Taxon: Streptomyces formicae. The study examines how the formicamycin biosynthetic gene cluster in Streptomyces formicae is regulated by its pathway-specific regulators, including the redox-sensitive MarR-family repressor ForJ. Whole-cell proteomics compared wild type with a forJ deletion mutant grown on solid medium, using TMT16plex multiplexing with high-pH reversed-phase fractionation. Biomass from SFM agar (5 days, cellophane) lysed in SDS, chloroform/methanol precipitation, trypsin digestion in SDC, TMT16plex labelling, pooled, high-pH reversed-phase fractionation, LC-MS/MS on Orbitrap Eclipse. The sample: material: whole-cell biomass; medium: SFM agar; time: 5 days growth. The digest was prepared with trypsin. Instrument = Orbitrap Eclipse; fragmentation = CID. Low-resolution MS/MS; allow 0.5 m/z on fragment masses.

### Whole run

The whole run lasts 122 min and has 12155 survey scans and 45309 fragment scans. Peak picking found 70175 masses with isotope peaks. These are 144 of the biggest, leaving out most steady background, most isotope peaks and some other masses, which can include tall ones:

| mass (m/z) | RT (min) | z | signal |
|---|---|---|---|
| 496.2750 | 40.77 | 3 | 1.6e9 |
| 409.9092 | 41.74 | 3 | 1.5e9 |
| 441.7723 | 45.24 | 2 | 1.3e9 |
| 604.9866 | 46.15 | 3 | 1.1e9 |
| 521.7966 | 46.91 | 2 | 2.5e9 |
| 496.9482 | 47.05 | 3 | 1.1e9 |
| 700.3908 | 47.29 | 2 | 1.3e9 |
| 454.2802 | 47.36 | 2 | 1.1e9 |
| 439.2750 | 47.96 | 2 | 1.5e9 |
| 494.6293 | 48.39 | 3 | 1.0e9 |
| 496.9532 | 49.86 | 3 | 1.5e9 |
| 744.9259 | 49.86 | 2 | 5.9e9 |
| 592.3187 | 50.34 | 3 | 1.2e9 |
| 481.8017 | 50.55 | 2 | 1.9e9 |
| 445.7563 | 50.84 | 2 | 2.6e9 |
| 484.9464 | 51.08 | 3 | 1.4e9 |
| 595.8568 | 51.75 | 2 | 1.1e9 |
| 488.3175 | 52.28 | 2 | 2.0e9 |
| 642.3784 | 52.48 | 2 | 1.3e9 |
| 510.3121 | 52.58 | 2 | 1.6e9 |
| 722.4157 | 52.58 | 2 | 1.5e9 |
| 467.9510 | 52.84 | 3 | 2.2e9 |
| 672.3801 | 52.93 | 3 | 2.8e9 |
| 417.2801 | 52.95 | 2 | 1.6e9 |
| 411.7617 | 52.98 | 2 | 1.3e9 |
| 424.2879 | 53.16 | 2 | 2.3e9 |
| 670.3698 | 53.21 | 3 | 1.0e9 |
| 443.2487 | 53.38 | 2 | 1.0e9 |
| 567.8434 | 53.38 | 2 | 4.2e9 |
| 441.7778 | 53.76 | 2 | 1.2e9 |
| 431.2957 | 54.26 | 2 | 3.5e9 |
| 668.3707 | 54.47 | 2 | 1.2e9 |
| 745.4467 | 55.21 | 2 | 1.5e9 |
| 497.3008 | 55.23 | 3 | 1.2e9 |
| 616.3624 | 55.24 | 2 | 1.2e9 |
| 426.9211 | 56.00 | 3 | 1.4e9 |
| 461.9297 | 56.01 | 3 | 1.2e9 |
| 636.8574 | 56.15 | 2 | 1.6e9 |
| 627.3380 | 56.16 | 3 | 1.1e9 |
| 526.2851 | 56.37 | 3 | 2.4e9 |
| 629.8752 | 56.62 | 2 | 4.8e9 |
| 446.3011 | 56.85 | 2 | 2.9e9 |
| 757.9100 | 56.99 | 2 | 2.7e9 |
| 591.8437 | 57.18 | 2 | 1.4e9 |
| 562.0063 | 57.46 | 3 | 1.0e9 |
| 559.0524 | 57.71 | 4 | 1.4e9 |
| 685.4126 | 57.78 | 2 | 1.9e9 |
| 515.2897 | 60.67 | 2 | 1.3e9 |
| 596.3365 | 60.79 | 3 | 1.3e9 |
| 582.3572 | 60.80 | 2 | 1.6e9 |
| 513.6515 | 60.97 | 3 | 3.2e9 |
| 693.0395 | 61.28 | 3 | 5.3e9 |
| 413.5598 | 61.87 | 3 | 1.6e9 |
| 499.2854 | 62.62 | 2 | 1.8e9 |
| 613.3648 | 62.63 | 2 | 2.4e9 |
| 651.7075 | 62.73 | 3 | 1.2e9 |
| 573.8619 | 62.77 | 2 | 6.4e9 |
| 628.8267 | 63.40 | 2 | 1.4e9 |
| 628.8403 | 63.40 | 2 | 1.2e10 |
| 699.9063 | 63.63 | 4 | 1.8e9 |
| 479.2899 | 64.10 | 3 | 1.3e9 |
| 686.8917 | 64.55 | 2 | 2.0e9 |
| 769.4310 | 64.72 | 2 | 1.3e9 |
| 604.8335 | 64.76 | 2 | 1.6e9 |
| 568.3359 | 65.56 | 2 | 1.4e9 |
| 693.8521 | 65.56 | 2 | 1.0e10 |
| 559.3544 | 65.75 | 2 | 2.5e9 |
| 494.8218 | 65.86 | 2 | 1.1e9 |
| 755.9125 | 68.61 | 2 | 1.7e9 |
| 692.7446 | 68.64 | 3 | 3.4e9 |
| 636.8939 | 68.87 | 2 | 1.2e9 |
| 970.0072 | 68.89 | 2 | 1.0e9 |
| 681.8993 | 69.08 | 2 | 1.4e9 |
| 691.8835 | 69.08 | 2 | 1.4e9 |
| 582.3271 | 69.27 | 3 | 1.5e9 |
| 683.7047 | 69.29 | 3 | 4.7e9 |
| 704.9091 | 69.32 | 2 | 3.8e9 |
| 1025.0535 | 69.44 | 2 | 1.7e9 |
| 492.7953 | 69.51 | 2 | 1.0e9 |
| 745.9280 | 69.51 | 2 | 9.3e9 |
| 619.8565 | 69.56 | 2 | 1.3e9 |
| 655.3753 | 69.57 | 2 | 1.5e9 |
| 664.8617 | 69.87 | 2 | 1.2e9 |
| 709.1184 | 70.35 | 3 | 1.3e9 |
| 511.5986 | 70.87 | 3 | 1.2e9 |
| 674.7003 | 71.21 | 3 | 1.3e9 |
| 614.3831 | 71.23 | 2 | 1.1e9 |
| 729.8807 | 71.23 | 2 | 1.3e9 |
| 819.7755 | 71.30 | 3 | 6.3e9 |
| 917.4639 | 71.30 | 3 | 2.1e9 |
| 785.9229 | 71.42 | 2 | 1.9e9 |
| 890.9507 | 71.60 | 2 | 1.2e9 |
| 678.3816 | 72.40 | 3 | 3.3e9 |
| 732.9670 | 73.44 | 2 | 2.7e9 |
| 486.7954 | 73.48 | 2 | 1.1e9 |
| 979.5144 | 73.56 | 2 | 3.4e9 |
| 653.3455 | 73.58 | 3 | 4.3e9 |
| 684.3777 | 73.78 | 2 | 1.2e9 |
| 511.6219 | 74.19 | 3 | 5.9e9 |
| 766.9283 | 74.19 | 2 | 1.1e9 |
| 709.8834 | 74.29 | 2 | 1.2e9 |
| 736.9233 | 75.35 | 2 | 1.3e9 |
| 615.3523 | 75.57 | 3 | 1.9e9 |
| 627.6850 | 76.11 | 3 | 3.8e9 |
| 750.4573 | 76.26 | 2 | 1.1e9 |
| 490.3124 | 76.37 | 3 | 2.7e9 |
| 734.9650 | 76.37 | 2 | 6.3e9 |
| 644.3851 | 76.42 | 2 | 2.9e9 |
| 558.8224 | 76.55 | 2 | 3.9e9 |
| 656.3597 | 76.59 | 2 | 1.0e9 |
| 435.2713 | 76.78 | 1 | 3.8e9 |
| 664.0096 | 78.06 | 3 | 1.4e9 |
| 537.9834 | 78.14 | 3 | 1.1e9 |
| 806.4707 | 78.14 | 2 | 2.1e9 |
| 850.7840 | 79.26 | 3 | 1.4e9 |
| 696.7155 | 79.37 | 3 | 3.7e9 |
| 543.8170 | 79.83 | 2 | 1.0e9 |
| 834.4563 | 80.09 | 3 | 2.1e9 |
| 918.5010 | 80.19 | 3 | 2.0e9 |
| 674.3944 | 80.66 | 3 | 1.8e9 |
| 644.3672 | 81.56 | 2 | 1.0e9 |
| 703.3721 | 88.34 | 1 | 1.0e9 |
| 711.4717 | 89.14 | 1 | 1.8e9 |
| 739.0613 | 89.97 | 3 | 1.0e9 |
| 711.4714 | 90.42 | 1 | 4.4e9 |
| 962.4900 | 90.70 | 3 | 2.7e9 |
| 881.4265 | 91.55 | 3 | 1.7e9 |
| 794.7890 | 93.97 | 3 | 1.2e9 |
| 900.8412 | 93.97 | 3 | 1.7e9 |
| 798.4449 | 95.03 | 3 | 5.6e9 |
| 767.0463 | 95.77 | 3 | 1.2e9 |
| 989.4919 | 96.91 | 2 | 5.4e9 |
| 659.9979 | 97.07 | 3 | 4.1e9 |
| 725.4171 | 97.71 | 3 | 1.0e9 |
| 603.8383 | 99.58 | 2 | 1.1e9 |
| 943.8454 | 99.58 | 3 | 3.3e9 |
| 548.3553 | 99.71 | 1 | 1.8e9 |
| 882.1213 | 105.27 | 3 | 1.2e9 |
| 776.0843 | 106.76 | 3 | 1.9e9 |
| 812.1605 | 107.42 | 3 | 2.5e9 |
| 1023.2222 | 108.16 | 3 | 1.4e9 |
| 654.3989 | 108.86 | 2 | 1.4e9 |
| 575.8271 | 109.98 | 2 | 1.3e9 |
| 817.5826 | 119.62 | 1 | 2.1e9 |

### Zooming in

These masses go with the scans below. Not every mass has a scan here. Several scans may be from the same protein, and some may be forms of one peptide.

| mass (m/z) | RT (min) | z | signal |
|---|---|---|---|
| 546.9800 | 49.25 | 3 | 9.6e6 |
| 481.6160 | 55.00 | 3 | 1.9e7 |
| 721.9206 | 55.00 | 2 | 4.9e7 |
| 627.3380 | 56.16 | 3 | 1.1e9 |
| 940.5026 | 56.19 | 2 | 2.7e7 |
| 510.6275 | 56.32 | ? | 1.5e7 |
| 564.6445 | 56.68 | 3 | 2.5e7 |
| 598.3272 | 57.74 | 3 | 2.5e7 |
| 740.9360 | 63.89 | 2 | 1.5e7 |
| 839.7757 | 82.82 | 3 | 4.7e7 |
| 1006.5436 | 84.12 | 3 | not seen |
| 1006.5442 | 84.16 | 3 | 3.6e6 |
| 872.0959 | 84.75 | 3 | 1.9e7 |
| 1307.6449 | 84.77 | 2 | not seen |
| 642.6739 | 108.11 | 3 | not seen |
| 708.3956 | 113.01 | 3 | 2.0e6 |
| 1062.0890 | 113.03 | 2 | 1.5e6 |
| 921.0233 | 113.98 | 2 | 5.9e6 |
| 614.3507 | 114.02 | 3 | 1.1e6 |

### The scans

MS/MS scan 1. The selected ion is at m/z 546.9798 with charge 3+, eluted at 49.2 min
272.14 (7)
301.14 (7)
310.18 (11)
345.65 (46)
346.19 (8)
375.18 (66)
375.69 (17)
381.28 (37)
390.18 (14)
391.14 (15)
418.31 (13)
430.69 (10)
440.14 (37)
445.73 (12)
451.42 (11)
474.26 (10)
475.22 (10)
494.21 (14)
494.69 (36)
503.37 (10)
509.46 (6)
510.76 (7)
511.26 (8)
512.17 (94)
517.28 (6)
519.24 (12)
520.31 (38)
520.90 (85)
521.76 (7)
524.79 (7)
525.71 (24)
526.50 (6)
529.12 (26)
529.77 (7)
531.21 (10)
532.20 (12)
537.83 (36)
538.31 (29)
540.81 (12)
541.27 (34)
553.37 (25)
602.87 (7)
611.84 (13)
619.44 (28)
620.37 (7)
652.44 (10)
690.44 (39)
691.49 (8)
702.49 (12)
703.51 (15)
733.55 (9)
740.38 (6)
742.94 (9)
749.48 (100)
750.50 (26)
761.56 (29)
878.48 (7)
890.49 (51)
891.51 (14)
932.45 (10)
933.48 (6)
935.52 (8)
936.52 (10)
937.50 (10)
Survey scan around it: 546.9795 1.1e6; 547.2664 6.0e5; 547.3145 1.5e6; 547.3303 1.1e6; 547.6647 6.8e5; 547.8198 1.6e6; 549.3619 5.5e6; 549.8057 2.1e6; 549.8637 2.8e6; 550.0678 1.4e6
Peak annotations: y7 (749.48), y7++ (375.18), b6 (890.49), b4 (690.44), b2 (520.31), y4 or y8++ (440.14), b7++ (494.69), parent-H2O+++ (541.27), b5 (761.56), b3 (619.44), y7 13C (750.50), y5 (553.37), b6 13C (891.51), b6++ (445.73), y9++ (475.22), y6 (652.44), b4 13C (691.49), y10++ (510.76), y8 (878.48), b3 13C (620.37)
Putative peptide: (+304.21)-QSVAAEPVIGAHR, 0.99
Source protein: Putative methyltransferase (KY5_0385, A0A291Q1K1)

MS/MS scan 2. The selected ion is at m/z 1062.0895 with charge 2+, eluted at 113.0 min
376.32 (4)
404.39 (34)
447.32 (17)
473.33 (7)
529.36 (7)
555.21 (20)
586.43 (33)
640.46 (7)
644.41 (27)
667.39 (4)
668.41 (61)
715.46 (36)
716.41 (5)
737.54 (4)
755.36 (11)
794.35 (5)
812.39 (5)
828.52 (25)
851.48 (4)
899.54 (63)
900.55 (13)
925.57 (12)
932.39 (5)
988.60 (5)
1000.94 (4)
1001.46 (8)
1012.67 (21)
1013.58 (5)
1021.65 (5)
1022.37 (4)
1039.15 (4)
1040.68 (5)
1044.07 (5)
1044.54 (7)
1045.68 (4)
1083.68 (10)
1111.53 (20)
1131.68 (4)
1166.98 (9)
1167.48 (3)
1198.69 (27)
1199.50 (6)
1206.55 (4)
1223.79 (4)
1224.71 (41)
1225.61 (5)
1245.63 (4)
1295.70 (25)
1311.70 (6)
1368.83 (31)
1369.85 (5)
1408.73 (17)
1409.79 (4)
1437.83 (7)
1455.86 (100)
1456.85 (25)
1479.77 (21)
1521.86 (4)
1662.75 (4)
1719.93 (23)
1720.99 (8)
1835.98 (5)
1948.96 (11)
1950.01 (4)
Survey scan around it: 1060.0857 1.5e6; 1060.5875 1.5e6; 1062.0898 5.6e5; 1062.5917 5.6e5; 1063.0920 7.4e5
Peak annotations: y14 (1455.86), y8 (899.54), b3 (668.41), b9 (1224.71), y6 (715.46), b1 (404.39), y13 (1368.83), y5 (644.41), y11 (1198.69), b10 (1295.70), y14 13C (1456.85), y7 (828.52), y16 (1719.93), y9 (1012.67), b12 (1479.77), b8 (1111.53), b2 (555.21), b11 (1408.73), y8 13C (900.55), b6 (925.57), b4 (755.36), b16 (1948.96), y10 (1083.68), y16 13C (1720.99), a3 (640.46), y14-H2O (1437.83), y4 (529.36), y11 13C (1199.50), y12 (1311.70), b9 13C (1225.61), y13 13C (1369.85), b5-H2O (794.35), b5 (812.39), b15 (1835.98), b7 (1040.68), y9 13C (1013.58), y6 13C (716.41), a1 (376.32), b4-H2O (737.54), b16 13C (1950.01), b11 13C (1409.79), y16-H2O++ (851.48), b9-H2O (1206.55)
Putative peptide: (+304.21)-VC(+47.98)LSGLDAIALADQLIR, 0.90
Source protein: Probable acetyl-CoA acetyltransferase (KY5_5517, A0A291QGG5)

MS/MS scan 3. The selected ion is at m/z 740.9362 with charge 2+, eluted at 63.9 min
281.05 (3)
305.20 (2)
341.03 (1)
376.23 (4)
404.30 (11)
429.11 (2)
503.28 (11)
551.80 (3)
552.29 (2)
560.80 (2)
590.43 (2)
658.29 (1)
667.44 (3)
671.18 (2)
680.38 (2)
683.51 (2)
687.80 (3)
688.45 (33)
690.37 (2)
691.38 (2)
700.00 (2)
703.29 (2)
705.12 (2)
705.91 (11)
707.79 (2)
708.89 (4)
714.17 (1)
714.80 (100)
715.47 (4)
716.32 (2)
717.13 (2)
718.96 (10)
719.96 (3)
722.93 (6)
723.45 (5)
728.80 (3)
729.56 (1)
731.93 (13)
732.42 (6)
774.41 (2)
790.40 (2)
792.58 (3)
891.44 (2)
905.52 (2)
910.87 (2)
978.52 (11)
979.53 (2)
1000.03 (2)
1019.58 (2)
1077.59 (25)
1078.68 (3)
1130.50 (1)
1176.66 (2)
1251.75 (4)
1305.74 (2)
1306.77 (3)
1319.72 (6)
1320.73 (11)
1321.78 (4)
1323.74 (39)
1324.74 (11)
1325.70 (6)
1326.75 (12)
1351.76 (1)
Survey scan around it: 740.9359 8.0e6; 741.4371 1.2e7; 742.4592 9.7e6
Peak annotations: y10 (1077.59), parent-H2O++ (731.93), b2 (503.28), y9 (978.52), b1 (404.30), a1 (376.23), y10 13C (1078.68), b10 (1306.77), b5 (792.58), b3 (590.43), y7 (790.40), b6 (905.52), y9 13C (979.53)
Putative peptide: (+304.21)-VVSTTLNTVSR, 0.99
Source protein: Hydrolase, putative (KY5_6755c, A0A291QJZ1)

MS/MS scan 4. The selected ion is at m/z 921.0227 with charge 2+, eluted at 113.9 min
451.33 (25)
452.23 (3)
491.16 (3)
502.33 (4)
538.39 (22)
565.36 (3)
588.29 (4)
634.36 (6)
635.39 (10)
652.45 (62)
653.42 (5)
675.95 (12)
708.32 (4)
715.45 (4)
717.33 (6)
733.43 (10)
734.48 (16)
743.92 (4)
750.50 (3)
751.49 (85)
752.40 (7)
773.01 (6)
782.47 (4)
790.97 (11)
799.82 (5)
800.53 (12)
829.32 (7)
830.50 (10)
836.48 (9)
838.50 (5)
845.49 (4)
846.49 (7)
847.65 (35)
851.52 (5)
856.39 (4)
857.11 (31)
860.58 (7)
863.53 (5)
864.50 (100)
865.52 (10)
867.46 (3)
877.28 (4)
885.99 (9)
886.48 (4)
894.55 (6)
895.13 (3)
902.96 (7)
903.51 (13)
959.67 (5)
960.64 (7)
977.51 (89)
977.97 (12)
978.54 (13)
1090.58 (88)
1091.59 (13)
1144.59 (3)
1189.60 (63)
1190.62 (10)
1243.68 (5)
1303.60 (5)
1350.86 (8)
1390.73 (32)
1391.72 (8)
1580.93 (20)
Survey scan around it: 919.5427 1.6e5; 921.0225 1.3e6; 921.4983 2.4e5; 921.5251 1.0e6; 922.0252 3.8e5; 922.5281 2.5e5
Peak annotations: y10 (1090.58), b4 (751.49), y11 (1189.60), b3 or y5 (652.45), b5-H2O (847.65), b4-NH3 (734.48), y10 13C (1091.59), b5 (865.52), b4-H2O (733.43), y11 13C (1190.62), y5-NH3 or b3-NH3 (635.39), b4 13C (752.40)
Putative peptide: (+304.21)-FLSVNPGVASRFSR, 0.60
Source protein: Right-handed parallel beta-helix repeat-containing protein (J4032_20595, A0ABY3WSR0), if the peptide is right

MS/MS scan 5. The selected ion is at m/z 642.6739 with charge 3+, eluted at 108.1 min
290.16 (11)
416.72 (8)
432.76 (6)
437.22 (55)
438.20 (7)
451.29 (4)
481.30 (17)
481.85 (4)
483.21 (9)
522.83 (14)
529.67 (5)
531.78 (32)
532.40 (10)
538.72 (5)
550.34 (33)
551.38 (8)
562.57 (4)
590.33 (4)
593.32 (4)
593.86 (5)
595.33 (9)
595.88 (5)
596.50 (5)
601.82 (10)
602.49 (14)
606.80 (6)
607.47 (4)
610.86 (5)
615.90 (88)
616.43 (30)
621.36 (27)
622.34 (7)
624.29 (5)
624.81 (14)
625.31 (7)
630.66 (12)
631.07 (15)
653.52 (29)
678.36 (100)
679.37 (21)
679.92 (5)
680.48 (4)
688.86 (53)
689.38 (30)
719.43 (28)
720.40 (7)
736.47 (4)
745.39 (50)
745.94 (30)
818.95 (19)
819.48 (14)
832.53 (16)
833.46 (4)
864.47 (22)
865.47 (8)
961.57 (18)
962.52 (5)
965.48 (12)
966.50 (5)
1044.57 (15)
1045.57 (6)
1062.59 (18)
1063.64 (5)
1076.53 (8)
Peak annotations: y6 (678.36), b7-H2O++ (615.90), y3 (437.22), b9++ (688.86), b10++ (745.39), y4 (550.34), b6++ (531.78), b8++ (653.52), b3 (719.43), y5 (621.36), y7 (864.47), y6 13C (679.37), b11++ (818.95), b5 (961.57), b6 (1062.59), b5++ (481.30), b4 (832.53), b6-H2O (1044.57), b7++ (624.81), b6-H2O++ (522.83), y8 (965.48), y2 (290.16), y8++ (483.21), y10-H2O++ (595.33), b4++ (416.72), y9-H2O (1076.53), y7 13C (865.47), y4 13C (551.38), y3 13C (438.20), b3 13C (720.40), y5 13C (622.34), y7++ (432.76), b6-H2O 13C (1045.57), b9-H2O++ (679.92), b5 13C (962.52), y8 13C (966.50), b6 13C (1063.64), b4 13C (833.46), b2 (590.33), b10-H2O++ (736.47)
Putative peptide: (+304.21)-VWELETWGALFDR, 0.99
Source protein: Succinate dehydrogenase flavoprotein subunit (KY5_5206c, A0A291QFH3)

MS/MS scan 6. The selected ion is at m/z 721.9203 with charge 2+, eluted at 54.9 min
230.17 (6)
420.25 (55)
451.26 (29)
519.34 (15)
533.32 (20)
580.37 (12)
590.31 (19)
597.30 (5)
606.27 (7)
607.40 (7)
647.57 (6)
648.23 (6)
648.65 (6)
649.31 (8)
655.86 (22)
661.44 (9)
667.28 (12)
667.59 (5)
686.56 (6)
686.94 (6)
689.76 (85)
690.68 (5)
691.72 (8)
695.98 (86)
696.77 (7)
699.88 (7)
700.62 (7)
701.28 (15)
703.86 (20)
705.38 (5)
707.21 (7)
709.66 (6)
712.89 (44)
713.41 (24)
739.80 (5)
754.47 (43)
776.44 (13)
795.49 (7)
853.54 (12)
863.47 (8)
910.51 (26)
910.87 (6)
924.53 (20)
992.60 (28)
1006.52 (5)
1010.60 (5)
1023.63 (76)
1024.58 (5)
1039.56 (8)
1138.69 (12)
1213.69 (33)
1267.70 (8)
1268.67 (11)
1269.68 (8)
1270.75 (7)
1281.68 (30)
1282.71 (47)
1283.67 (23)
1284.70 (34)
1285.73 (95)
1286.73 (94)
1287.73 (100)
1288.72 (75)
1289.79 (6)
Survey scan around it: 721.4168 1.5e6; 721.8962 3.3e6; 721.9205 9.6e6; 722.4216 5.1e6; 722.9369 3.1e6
Peak annotations: y7 (1023.63), b1 (420.25), parent-H2O++ (712.89), y4 (754.47), y1 (451.26), b7 (992.60), y6 (910.51), b2 (533.32), b3 (590.31), b5 (776.44), y3 (667.28), y2 (580.37), y5 (853.54), a4 (661.44), b6 (863.47), y3-H2O (649.31), y7 13C (1024.58), y7-NH3 (1006.52)
Putative peptide: (+304.21)-DLGVSSEK(+304.21), 0.99
Source protein: Probable acetyl-CoA acetyltransferase (KY5_5517, A0A291QGG5)

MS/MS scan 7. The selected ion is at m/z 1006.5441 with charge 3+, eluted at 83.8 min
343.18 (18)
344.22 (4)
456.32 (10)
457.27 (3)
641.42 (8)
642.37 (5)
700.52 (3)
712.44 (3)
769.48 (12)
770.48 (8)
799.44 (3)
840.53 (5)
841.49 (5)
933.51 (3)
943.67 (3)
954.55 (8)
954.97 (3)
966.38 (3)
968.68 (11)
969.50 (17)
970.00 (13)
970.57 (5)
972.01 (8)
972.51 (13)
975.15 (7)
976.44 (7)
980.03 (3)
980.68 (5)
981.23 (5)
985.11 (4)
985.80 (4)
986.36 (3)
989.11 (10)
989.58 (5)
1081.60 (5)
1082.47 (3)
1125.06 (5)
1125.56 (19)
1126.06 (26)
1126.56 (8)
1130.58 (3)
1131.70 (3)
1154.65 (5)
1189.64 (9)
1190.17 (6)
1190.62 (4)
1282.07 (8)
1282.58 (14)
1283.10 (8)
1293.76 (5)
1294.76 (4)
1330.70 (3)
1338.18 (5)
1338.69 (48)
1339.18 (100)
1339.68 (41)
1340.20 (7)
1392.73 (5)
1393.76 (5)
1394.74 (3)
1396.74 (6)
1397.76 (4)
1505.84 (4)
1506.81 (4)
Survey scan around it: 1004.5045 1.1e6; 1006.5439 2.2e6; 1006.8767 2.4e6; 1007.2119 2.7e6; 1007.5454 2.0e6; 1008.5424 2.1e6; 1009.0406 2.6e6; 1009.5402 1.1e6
Peak annotations: b24++ (1338.69), b19++ (1125.56), y3 (343.18), b16++ (969.50), y8 (769.48), y10 (968.68), y4 (456.32), b23++ (1282.07), y6 (641.42), y11 (1081.60), y9 (840.53), b11 13C (1393.76), b11 (1392.73), b10 (1293.76), b10 13C (1294.76), b12 13C (1506.81), b12 (1505.84), b9 (1130.58), y7 (712.44), y4 13C (457.27), y11 13C (1082.47), b9 13C (1131.70)
Putative peptide: (+304.21)-AGIGGDQVQYVIM(+15.99)GQVLQAGAGQIPAR, 0.90
Source protein: Probable acetyl-CoA acetyltransferase (KY5_5517, A0A291QGG5)

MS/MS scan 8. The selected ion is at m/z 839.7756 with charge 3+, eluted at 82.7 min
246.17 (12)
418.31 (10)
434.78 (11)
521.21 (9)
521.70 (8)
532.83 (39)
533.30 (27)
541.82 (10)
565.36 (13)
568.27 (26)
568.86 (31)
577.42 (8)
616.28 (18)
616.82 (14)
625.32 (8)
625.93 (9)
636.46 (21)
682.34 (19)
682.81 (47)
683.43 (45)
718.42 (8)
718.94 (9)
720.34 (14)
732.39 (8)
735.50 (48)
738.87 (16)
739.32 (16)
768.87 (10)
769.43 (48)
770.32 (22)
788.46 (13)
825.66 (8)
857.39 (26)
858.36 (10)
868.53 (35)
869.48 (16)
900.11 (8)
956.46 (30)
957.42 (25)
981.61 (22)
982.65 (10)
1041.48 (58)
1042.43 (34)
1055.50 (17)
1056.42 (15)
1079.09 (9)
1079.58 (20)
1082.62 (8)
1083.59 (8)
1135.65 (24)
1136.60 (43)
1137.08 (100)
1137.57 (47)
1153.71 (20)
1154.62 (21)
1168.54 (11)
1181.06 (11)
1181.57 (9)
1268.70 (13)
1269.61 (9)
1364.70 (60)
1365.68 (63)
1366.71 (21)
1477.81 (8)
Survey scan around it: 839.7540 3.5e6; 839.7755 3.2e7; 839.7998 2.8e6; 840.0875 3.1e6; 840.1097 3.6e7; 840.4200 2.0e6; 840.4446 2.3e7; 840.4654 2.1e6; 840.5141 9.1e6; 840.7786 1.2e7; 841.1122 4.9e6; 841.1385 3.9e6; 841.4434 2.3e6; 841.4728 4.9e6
Peak annotations: b18++ (1137.08), y12 13C (1365.68), y12 (1364.70), b4 (769.43), y12++ (682.81), b5 (868.53), y8 (956.46), y7 (857.39), b8-H2O (1135.65), b4 13C (770.32), b6 (981.61), b8 (1153.71), y9 (1055.50), b5 13C (869.48), y6 (720.34), y2 (246.17), y10 (1168.54), b5++ (434.78), b7++ (541.82), y7 13C (858.36), b6 13C (982.65), y14++ (768.87), b17++ (1079.09), y11-H2O++ (625.32), y13++ (718.42), b8++ (577.42), y15++ (825.66), b11++ (732.39), b7 (1082.62)
Putative peptide: (+304.21)-YATEVITAPVLVVHDEDDAR, 0.99
Source protein: Hydrolase, putative (KY5_6755c, A0A291QJZ1)

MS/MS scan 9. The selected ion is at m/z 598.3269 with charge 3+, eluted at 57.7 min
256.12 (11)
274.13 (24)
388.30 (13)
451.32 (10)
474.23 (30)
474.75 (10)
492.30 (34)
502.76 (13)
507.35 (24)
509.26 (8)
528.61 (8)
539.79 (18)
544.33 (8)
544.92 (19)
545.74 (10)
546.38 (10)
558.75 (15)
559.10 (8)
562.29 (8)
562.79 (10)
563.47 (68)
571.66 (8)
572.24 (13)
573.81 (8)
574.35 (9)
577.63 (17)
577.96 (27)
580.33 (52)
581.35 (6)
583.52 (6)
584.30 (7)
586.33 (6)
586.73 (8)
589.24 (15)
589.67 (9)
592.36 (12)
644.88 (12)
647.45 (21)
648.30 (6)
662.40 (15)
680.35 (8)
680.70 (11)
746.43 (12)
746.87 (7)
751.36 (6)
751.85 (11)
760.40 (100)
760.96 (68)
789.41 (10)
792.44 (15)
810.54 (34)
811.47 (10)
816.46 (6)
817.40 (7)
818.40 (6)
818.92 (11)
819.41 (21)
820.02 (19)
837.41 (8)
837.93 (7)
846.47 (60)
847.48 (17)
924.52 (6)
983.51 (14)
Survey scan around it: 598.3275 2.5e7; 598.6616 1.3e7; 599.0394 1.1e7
Peak annotations: b11++ (760.40), y8 (846.47), b5 (810.54), y9++ (492.30), b6++ or b10+++ (474.23), y3 (274.13), b4 (647.45), y8 13C (847.48), b9++ (662.40), b5-H2O (792.44), y9 (983.51), b7++ (502.76), parent-H2O+++ (592.36), y3-H2O (256.12), b5 13C (811.47), y7 (789.41), b3 (546.38), y10++ (573.81), b13++ (837.41), b8++ (584.30), b4 13C (648.30), b11-H2O++ (751.36)
Putative peptide: (+304.21)-AGLTYHGYRPVPGT, 0.99
Source protein: O-methyltransferase (KY5_6672c, A0A291QIR9)

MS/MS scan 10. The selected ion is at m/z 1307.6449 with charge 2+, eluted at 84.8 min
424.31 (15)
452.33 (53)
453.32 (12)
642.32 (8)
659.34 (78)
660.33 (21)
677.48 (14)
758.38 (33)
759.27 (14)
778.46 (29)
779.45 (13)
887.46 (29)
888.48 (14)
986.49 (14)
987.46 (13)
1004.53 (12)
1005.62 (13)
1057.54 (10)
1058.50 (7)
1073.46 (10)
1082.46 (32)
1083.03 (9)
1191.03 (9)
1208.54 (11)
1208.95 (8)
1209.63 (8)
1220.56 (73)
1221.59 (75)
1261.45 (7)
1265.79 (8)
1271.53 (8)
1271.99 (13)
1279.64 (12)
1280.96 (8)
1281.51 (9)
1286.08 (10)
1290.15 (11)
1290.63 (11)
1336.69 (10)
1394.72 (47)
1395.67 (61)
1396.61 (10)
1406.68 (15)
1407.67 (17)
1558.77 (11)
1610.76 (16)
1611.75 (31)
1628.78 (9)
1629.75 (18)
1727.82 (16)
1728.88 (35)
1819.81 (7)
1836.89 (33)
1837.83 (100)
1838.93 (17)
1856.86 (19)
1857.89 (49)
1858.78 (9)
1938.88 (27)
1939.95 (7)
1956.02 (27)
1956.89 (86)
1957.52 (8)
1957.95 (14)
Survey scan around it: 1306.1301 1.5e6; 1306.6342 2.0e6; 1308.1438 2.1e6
Peak annotations: y6 (659.34), y11 (1220.56), b1 (452.33), b10 (1394.72), y17 (1836.89), y7 (758.38), y20++ (1082.46), b12-NH3 (1611.75), y8 (887.46), b4 (778.46), b15-NH3 (1938.88), b15 (1956.02), b14 (1856.86), b13 (1727.82), y15 (1610.76), a1 (424.31), y13 (1406.68), y8 13C (888.48), y7 13C (759.27), y9 (986.49), b3 (677.48), b4 13C (779.45), b1 13C (453.32), b6 (1004.53), b9 (1279.64), b8 (1208.54), y10 (1057.54), b12 (1628.78), y6-NH3 (642.32), y17-NH3 (1819.81), b15-NH3 13C (1939.95), y10 13C (1058.50)
Putative peptide: (+304.21)-FPQTPEGFADYAVEVPSQGDR, 0.99
Source protein: AMP-dependent synthetase/ligase domain-containing protein (KY5_3206, A0A291Q9W1)

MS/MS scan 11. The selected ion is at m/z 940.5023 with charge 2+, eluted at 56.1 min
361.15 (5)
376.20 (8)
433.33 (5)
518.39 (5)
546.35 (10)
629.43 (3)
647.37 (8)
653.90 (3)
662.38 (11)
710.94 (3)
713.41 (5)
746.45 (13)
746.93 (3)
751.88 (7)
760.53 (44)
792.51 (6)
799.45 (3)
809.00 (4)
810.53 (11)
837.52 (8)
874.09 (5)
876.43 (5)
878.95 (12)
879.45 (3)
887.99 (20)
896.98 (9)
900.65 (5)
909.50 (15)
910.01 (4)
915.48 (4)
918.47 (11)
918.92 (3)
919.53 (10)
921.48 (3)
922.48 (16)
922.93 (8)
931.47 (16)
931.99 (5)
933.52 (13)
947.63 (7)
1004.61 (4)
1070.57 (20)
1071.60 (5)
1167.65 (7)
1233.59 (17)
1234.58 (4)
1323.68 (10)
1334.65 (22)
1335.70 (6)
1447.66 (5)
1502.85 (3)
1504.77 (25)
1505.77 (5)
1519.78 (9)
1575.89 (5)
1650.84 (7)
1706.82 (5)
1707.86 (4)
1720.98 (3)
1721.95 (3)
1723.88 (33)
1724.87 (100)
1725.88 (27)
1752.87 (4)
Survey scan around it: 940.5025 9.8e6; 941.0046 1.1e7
Relative to scan 9, the neutral mass is about 87.03 Da heavier. The peaks in common include that scan's b3, b4, b5, b9++ and b11++. Shifted by that mass: that scan's y3 to 361.15 (y4 here), y7 to 876.43 (y8 here), y8 to 933.52 (y9 here), y9 to 1070.57 (y10 here).
Peak annotations: b11++ (760.53), y14 (1504.77), y12 (1334.65), y10 (1070.57), b14++ (887.99), y11 (1233.59), parent-H2O++ (931.47), y9 (933.52), b14-H2O++ (878.95), b5 (810.53), b9++ (662.38), b3 (546.35), b9 (1323.68), b11 (1519.78), b1 (376.20), b4 (647.37), b8 (1167.65), b6 (947.63), b5-H2O (792.51), y12 13C (1335.70), y7 (713.41), y13 (1447.66), y8 (876.43), a3 (518.39), y4 (361.15), y14 13C (1505.77), b2 (433.33), y10 13C (1071.60), y9-H2O (915.48), b7 (1004.61), y11 13C (1234.58), b11-NH3 (1502.85), b4-H2O (629.43)
Putative peptide: (+304.21)-AGLTYHGYRPVPGTS, 0.99
Source protein: O-methyltransferase (KY5_6672c, A0A291QIR9)

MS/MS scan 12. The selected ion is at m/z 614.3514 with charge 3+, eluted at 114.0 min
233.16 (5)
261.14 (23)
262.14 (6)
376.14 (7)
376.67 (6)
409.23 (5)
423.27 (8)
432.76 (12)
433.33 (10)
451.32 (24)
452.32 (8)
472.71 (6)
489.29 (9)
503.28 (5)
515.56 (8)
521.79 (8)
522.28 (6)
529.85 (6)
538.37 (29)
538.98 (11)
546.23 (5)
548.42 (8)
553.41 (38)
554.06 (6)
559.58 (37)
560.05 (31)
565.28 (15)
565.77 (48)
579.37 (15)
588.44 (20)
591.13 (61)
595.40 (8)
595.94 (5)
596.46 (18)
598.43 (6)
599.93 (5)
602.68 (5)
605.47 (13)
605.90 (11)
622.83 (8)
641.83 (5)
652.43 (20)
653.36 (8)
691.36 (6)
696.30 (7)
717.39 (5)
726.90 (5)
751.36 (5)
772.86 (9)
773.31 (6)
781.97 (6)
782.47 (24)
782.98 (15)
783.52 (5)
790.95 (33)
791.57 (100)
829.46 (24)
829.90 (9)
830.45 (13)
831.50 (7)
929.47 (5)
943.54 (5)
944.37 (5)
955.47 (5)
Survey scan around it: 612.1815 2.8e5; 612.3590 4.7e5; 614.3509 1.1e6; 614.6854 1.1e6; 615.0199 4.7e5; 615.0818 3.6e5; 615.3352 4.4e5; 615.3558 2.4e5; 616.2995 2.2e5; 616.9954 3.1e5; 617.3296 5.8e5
Peak annotations: b4 (791.57), y1 (451.32), y4 (652.43), y1-H2O (433.33), y11+++ (489.29), y1 13C (452.32), b1 (376.14), b7++ (529.85), b6-H2O (943.54)
Putative peptide: (+304.21)-AC(+57.02)RVIGPMGSGK(+304.21), 0.45; or (+304.21)-FLSVNPGVASRFSR, 0.15

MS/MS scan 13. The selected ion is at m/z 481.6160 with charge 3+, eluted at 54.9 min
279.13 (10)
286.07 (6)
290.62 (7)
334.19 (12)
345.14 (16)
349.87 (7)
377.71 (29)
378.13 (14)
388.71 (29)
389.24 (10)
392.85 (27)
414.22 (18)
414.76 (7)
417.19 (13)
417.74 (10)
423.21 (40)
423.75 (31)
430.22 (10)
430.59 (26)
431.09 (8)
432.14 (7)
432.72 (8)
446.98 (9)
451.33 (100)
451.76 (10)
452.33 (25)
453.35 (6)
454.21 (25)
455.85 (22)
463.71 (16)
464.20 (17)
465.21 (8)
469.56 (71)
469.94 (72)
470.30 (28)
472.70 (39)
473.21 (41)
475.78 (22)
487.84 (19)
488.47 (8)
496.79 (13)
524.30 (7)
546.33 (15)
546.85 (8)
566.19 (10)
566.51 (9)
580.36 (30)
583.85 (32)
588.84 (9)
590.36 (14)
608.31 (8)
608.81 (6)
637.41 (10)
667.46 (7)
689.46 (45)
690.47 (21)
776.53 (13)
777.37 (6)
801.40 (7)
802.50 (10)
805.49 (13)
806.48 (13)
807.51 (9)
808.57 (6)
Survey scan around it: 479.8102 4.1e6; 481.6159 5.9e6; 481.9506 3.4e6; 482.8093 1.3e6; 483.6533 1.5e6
The same neutral mass as scan 6, in a different charge state and at about the same time. Recurring here: that scan's b3, b5, y1, y2 and y3.
Peak annotations: y1 (451.33), b4 (689.46), b6-H2O++ (423.21), y2 (580.36), y4++ (377.71), b5++ (388.71), y6++ (455.85), parent-H2O+++ (475.78), b4 13C (690.47), b4++ (345.14), b3 (590.36), b5 (776.53), b7++ (496.79), y3 (667.46), y2++ (290.62), b5 13C (777.37)
Putative peptide: (+304.21)-DLGVSSEK(+304.21), 0.99
Source protein: Probable acetyl-CoA acetyltransferase (KY5_5517, A0A291QGG5)

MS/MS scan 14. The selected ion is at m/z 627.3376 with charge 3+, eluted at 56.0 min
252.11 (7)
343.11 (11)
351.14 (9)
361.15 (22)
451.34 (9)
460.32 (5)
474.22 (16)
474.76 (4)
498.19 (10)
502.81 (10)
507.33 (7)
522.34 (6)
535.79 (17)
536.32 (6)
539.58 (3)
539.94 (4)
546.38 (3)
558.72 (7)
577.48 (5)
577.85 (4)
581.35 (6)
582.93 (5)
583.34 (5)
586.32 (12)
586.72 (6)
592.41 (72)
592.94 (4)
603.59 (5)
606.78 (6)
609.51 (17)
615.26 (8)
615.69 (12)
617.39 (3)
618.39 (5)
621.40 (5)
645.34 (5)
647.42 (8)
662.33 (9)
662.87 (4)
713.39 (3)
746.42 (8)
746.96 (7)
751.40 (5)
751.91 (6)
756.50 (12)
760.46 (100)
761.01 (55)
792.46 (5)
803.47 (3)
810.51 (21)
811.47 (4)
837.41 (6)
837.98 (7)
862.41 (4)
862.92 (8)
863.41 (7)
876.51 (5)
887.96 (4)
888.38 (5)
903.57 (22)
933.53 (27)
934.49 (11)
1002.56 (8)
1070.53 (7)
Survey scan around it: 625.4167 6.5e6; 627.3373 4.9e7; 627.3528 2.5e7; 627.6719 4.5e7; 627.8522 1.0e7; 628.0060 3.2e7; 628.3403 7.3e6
The same neutral mass as scan 11, in a different charge state and at about the same time. Shared peaks include scan 11's b9++, b11++, b14++, y4, y7, y8, y9 and y10.
Peak annotations: b11++ (760.46), b14+++ (592.41), y9 (933.53), y4 (361.15), b5 (810.51), y10++ (535.79), y9 13C (934.49), y4-H2O (343.11), b7++ (502.81), b9++ (662.33), b4 (647.42), y10 (1070.53), b5-H2O (792.46), y8 (876.51), y5 (460.32), b14++ (887.96), b5 13C (811.47), y11++ (617.39), b3 (546.38), y7 (713.39)
Putative peptide: (+304.21)-AGLTYHGYRPVPGTS, 0.99
Source protein: O-methyltransferase (KY5_6672c, A0A291QIR9)

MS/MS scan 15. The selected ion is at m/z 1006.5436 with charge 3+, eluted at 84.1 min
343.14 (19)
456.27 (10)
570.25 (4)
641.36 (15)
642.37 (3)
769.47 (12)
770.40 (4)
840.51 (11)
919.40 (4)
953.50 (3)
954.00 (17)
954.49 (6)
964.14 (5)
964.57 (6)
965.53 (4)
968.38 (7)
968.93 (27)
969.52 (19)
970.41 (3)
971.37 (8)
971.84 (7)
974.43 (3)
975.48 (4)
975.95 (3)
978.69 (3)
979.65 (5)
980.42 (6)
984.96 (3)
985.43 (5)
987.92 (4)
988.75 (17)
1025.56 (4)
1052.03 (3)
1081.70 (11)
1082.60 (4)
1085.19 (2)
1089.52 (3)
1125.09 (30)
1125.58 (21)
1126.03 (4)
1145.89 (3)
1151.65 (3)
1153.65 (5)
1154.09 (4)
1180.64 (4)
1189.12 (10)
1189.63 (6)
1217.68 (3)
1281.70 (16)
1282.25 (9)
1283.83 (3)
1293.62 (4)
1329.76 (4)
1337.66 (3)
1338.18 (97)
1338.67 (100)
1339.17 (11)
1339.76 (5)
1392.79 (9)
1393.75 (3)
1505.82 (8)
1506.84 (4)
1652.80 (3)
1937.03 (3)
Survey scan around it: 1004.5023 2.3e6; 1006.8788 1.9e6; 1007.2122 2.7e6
Same precursor as scan 7 and at about the same time. Shared peaks include scan 7's b23++, b24++, y3, y4, y6, y8, y9 and y11.
Peak annotations: b24++ (1338.67), b19++ (1125.09), b16++ (968.93), y3 (343.14), b23++ (1281.70), y6 (641.36), y8 (769.47), y9 (840.51), y11 (1081.70), b21++ (1189.12), y4 (456.27), b11 (1392.79), b12 (1505.82), b20++ (1153.65), y8 13C (770.40), y11 13C (1082.60), b15++ (919.40), b10 (1293.62), b12 13C (1506.84), b17++ (1025.56), b11 13C (1393.75), b13 (1652.80), b16 (1937.03), b22++ (1217.68), b18++ (1089.52)
Putative peptide: (+304.21)-AGIGGDQVQYVIM(+15.99)GQVLQAGAGQIPAR, 0.90
Source protein: Probable acetyl-CoA acetyltransferase (KY5_5517, A0A291QGG5)

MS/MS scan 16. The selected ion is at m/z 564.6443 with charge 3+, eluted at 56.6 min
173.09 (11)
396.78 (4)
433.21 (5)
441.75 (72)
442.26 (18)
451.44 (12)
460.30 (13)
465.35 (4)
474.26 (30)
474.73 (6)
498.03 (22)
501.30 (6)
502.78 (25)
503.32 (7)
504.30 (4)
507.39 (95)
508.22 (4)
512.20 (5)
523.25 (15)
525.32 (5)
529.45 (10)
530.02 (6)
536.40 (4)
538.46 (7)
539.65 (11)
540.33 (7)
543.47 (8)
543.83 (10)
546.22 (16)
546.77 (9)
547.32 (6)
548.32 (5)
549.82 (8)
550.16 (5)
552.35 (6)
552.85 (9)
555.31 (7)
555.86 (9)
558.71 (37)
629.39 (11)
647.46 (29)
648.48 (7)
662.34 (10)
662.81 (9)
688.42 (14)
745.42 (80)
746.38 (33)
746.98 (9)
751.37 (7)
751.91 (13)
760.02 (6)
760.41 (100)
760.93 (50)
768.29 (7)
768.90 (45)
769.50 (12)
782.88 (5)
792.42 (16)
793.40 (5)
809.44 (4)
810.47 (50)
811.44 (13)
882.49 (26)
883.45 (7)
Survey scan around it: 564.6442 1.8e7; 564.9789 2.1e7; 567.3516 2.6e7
Against scan 9, this peptide measures about 101.05 Da lighter. Shared peaks include scan 9's b4, b5, b7++, b9++ and b11++. Shifted by that mass, divided by the ion's charge: that scan's y3 to 173.09 (y2 here), y7 to 688.42 (y6 here), y8 to 745.42 (y7 here), y9 to 882.49 (y8 here), y9++ to 441.75 (y8++ here).
Peak annotations: b11++ (760.41), b11+++ or y5-H2O (507.39), y7 (745.42), y8++ (441.75), b5 (810.47), parent-H2O+++ (558.71), y7 13C (746.38), b6++ (474.26), b4 (647.46), y8 (882.49), b7++ (502.78), b5-H2O (792.42), y9++ (523.25), y6 (688.42), b5 13C (811.44), b11-NH3++ or b11-H2O++ (751.91), y2 (173.09), b4-H2O (629.39), b9++ (662.34), b4 13C (648.48), y8 13C (883.45), y5 (525.32), b5-H2O 13C (793.40)
Putative peptide: (+304.21)-AGLTYHGYRPVPG, 0.99
Source protein: O-methyltransferase (KY5_6672c, A0A291QIR9)

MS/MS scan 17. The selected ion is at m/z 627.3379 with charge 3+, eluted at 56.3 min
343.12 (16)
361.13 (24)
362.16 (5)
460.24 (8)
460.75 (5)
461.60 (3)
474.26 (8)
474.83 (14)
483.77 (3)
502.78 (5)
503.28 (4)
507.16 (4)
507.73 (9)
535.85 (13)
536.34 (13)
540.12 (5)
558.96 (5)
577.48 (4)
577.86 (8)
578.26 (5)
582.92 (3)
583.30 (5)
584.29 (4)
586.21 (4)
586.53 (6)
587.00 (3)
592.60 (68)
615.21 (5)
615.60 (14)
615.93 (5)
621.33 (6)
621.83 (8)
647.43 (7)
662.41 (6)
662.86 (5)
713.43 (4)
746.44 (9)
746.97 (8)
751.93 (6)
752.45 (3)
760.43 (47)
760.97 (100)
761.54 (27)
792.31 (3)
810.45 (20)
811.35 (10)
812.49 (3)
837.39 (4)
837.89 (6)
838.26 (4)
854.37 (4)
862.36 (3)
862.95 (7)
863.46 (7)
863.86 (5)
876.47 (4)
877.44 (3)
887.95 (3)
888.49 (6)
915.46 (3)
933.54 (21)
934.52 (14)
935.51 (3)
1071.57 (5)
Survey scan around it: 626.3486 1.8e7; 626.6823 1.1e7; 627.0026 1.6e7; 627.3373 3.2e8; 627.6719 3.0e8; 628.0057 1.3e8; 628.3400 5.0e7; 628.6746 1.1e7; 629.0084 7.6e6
Same precursor as scan 14 and at about the same time. Shared peaks include scan 14's b14++, b14+++, y4, y5, y7, y8, y9 and y10++.
Peak annotations: b14+++ (592.60), b11++ (760.43), y4 (361.13), y9 (933.54), b5 (810.45), y4-H2O (343.12), y9 13C (934.52), y10++ (535.85), b5 13C (811.35), b6++ or b10+++ (474.26), y5 (460.24), b4 (647.43), b9++ (662.41), b7++ (502.78), y4 13C (362.16), y8 (876.47), y7 (713.43), b14++ (887.95), y8 13C (877.44)
Putative peptide: (+304.21)-AGLTYHGYRPVPGTS, 0.99
Source protein: O-methyltransferase (KY5_6672c, A0A291QIR9)

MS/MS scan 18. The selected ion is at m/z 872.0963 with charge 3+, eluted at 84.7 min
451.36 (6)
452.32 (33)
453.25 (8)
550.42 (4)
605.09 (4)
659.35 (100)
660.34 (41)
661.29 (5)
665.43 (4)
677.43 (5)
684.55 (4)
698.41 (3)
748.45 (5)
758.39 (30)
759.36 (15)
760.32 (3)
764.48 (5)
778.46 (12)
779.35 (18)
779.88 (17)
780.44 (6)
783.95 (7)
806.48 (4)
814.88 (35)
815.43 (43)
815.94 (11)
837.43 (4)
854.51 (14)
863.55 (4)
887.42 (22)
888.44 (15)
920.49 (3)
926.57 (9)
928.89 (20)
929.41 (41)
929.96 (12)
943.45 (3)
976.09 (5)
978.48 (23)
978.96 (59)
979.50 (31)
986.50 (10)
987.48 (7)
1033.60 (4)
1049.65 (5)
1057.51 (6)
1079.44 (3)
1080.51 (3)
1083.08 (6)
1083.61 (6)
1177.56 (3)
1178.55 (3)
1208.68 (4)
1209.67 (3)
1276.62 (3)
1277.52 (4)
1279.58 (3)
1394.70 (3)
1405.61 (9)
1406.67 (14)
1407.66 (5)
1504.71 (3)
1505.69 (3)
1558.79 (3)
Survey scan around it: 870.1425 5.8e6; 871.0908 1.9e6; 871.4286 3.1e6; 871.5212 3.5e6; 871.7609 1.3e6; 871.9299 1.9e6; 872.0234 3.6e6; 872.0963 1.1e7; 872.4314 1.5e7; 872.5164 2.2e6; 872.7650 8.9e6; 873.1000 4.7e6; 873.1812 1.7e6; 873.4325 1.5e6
The same neutral mass as scan 10, in a different charge state and at about the same time. Shared peaks include scan 10's b9, b10, y6, y7, y8, y9, y10 and y13.
Peak annotations: y6 (659.35), b15++ (978.96), b14++ (929.41), y6 13C (660.34), b12++ (814.88), b1 (452.32), y7 (758.39), y8 (887.42), b11++ (779.35), y7 13C (759.36), y8 13C (888.44), y13 (1406.67), b4 (778.46), y9 (986.50), b1 13C (453.25), y10 (1057.51), b3 (677.43), y13 13C (1407.66), b8 (1208.68), b10 (1394.70), b9 (1279.58), b8 13C (1209.67)
Putative peptide: (+304.21)-FPQTPEGFADYAVEVPSQGDR, 0.99
Source protein: AMP-dependent synthetase/ligase domain-containing protein (KY5_3206, A0A291Q9W1)

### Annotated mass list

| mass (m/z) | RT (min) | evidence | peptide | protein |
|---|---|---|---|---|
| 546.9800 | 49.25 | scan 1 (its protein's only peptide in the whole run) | (+304.21)-QSVAAEPVIGAHR | Putative methyltransferase (A0A291Q1K1) (rests on one peptide) |
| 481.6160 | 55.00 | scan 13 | (+304.21)-DLGVSSEK(+304.21) | Probable acetyl-CoA acetyltransferase (A0A291QGG5) |
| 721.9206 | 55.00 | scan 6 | (+304.21)-DLGVSSEK(+304.21) | Probable acetyl-CoA acetyltransferase (A0A291QGG5) |
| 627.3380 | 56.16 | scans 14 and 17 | (+304.21)-AGLTYHGYRPVPGTS | O-methyltransferase (A0A291QIR9) |
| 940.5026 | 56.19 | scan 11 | (+304.21)-AGLTYHGYRPVPGTS | O-methyltransferase (A0A291QIR9) |
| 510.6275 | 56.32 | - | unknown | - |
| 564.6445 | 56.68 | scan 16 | (+304.21)-AGLTYHGYRPVPG | O-methyltransferase (A0A291QIR9) |
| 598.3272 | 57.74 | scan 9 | (+304.21)-AGLTYHGYRPVPGT | O-methyltransferase (A0A291QIR9) |
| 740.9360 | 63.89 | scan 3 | (+304.21)-VVSTTLNTVSR | Hydrolase, putative (A0A291QJZ1) |
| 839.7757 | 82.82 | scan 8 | (+304.21)-YATEVITAPVLVVHDEDDAR | Hydrolase, putative (A0A291QJZ1) |
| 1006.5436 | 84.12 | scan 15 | (+304.21)-AGIGGDQVQYVIM(+15.99)GQVLQAGAGQIPAR | Probable acetyl-CoA acetyltransferase (A0A291QGG5) |
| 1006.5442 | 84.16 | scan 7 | (+304.21)-AGIGGDQVQYVIM(+15.99)GQVLQAGAGQIPAR | Probable acetyl-CoA acetyltransferase (A0A291QGG5) |
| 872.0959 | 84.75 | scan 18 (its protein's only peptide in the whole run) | (+304.21)-FPQTPEGFADYAVEVPSQGDR | AMP-dependent synthetase/ligase domain-containing protein (A0A291Q9W1) (rests on one peptide) |
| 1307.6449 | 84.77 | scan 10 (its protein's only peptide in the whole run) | (+304.21)-FPQTPEGFADYAVEVPSQGDR | AMP-dependent synthetase/ligase domain-containing protein (A0A291Q9W1) (rests on one peptide) |
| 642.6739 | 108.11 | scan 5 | (+304.21)-VWELETWGALFDR | Succinate dehydrogenase flavoprotein subunit (A0A291QFH3) |
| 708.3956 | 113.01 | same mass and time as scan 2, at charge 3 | (+304.21)-VC(+47.98)LSGLDAIALADQLIR | Probable acetyl-CoA acetyltransferase (A0A291QGG5) |
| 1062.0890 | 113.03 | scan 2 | (+304.21)-VC(+47.98)LSGLDAIALADQLIR | Probable acetyl-CoA acetyltransferase (A0A291QGG5) |
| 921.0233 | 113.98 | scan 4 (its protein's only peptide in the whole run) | (+304.21)-FLSVNPGVASRFSR (uncertain) | Right-handed parallel beta-helix repeat-containing protein (A0ABY3WSR0), if the peptide is right (rests on one peptide) |
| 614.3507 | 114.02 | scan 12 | (+304.21)-AC(+57.02)RVIGPMGSGK(+304.21) (only a guess) | - |

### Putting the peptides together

- Scans 2, 6, 7, 13 and 15: 3 peptides of Probable acetyl-CoA acetyltransferase (KY5_5517, A0A291QGG5). These scans cover residues 46-72, 92-108 and 335-342 of its 400 residues.
- Scans 3 and 8: 2 peptides of Hydrolase, putative (KY5_6755c, A0A291QJZ1). These scans cover residues 7-17 and 216-235 of its 300 residues.
- Scans 9, 11, 14, 16 and 17: 3 peptides of O-methyltransferase (KY5_6672c, A0A291QIR9). These scans cover residues 320-334 of its 342 residues.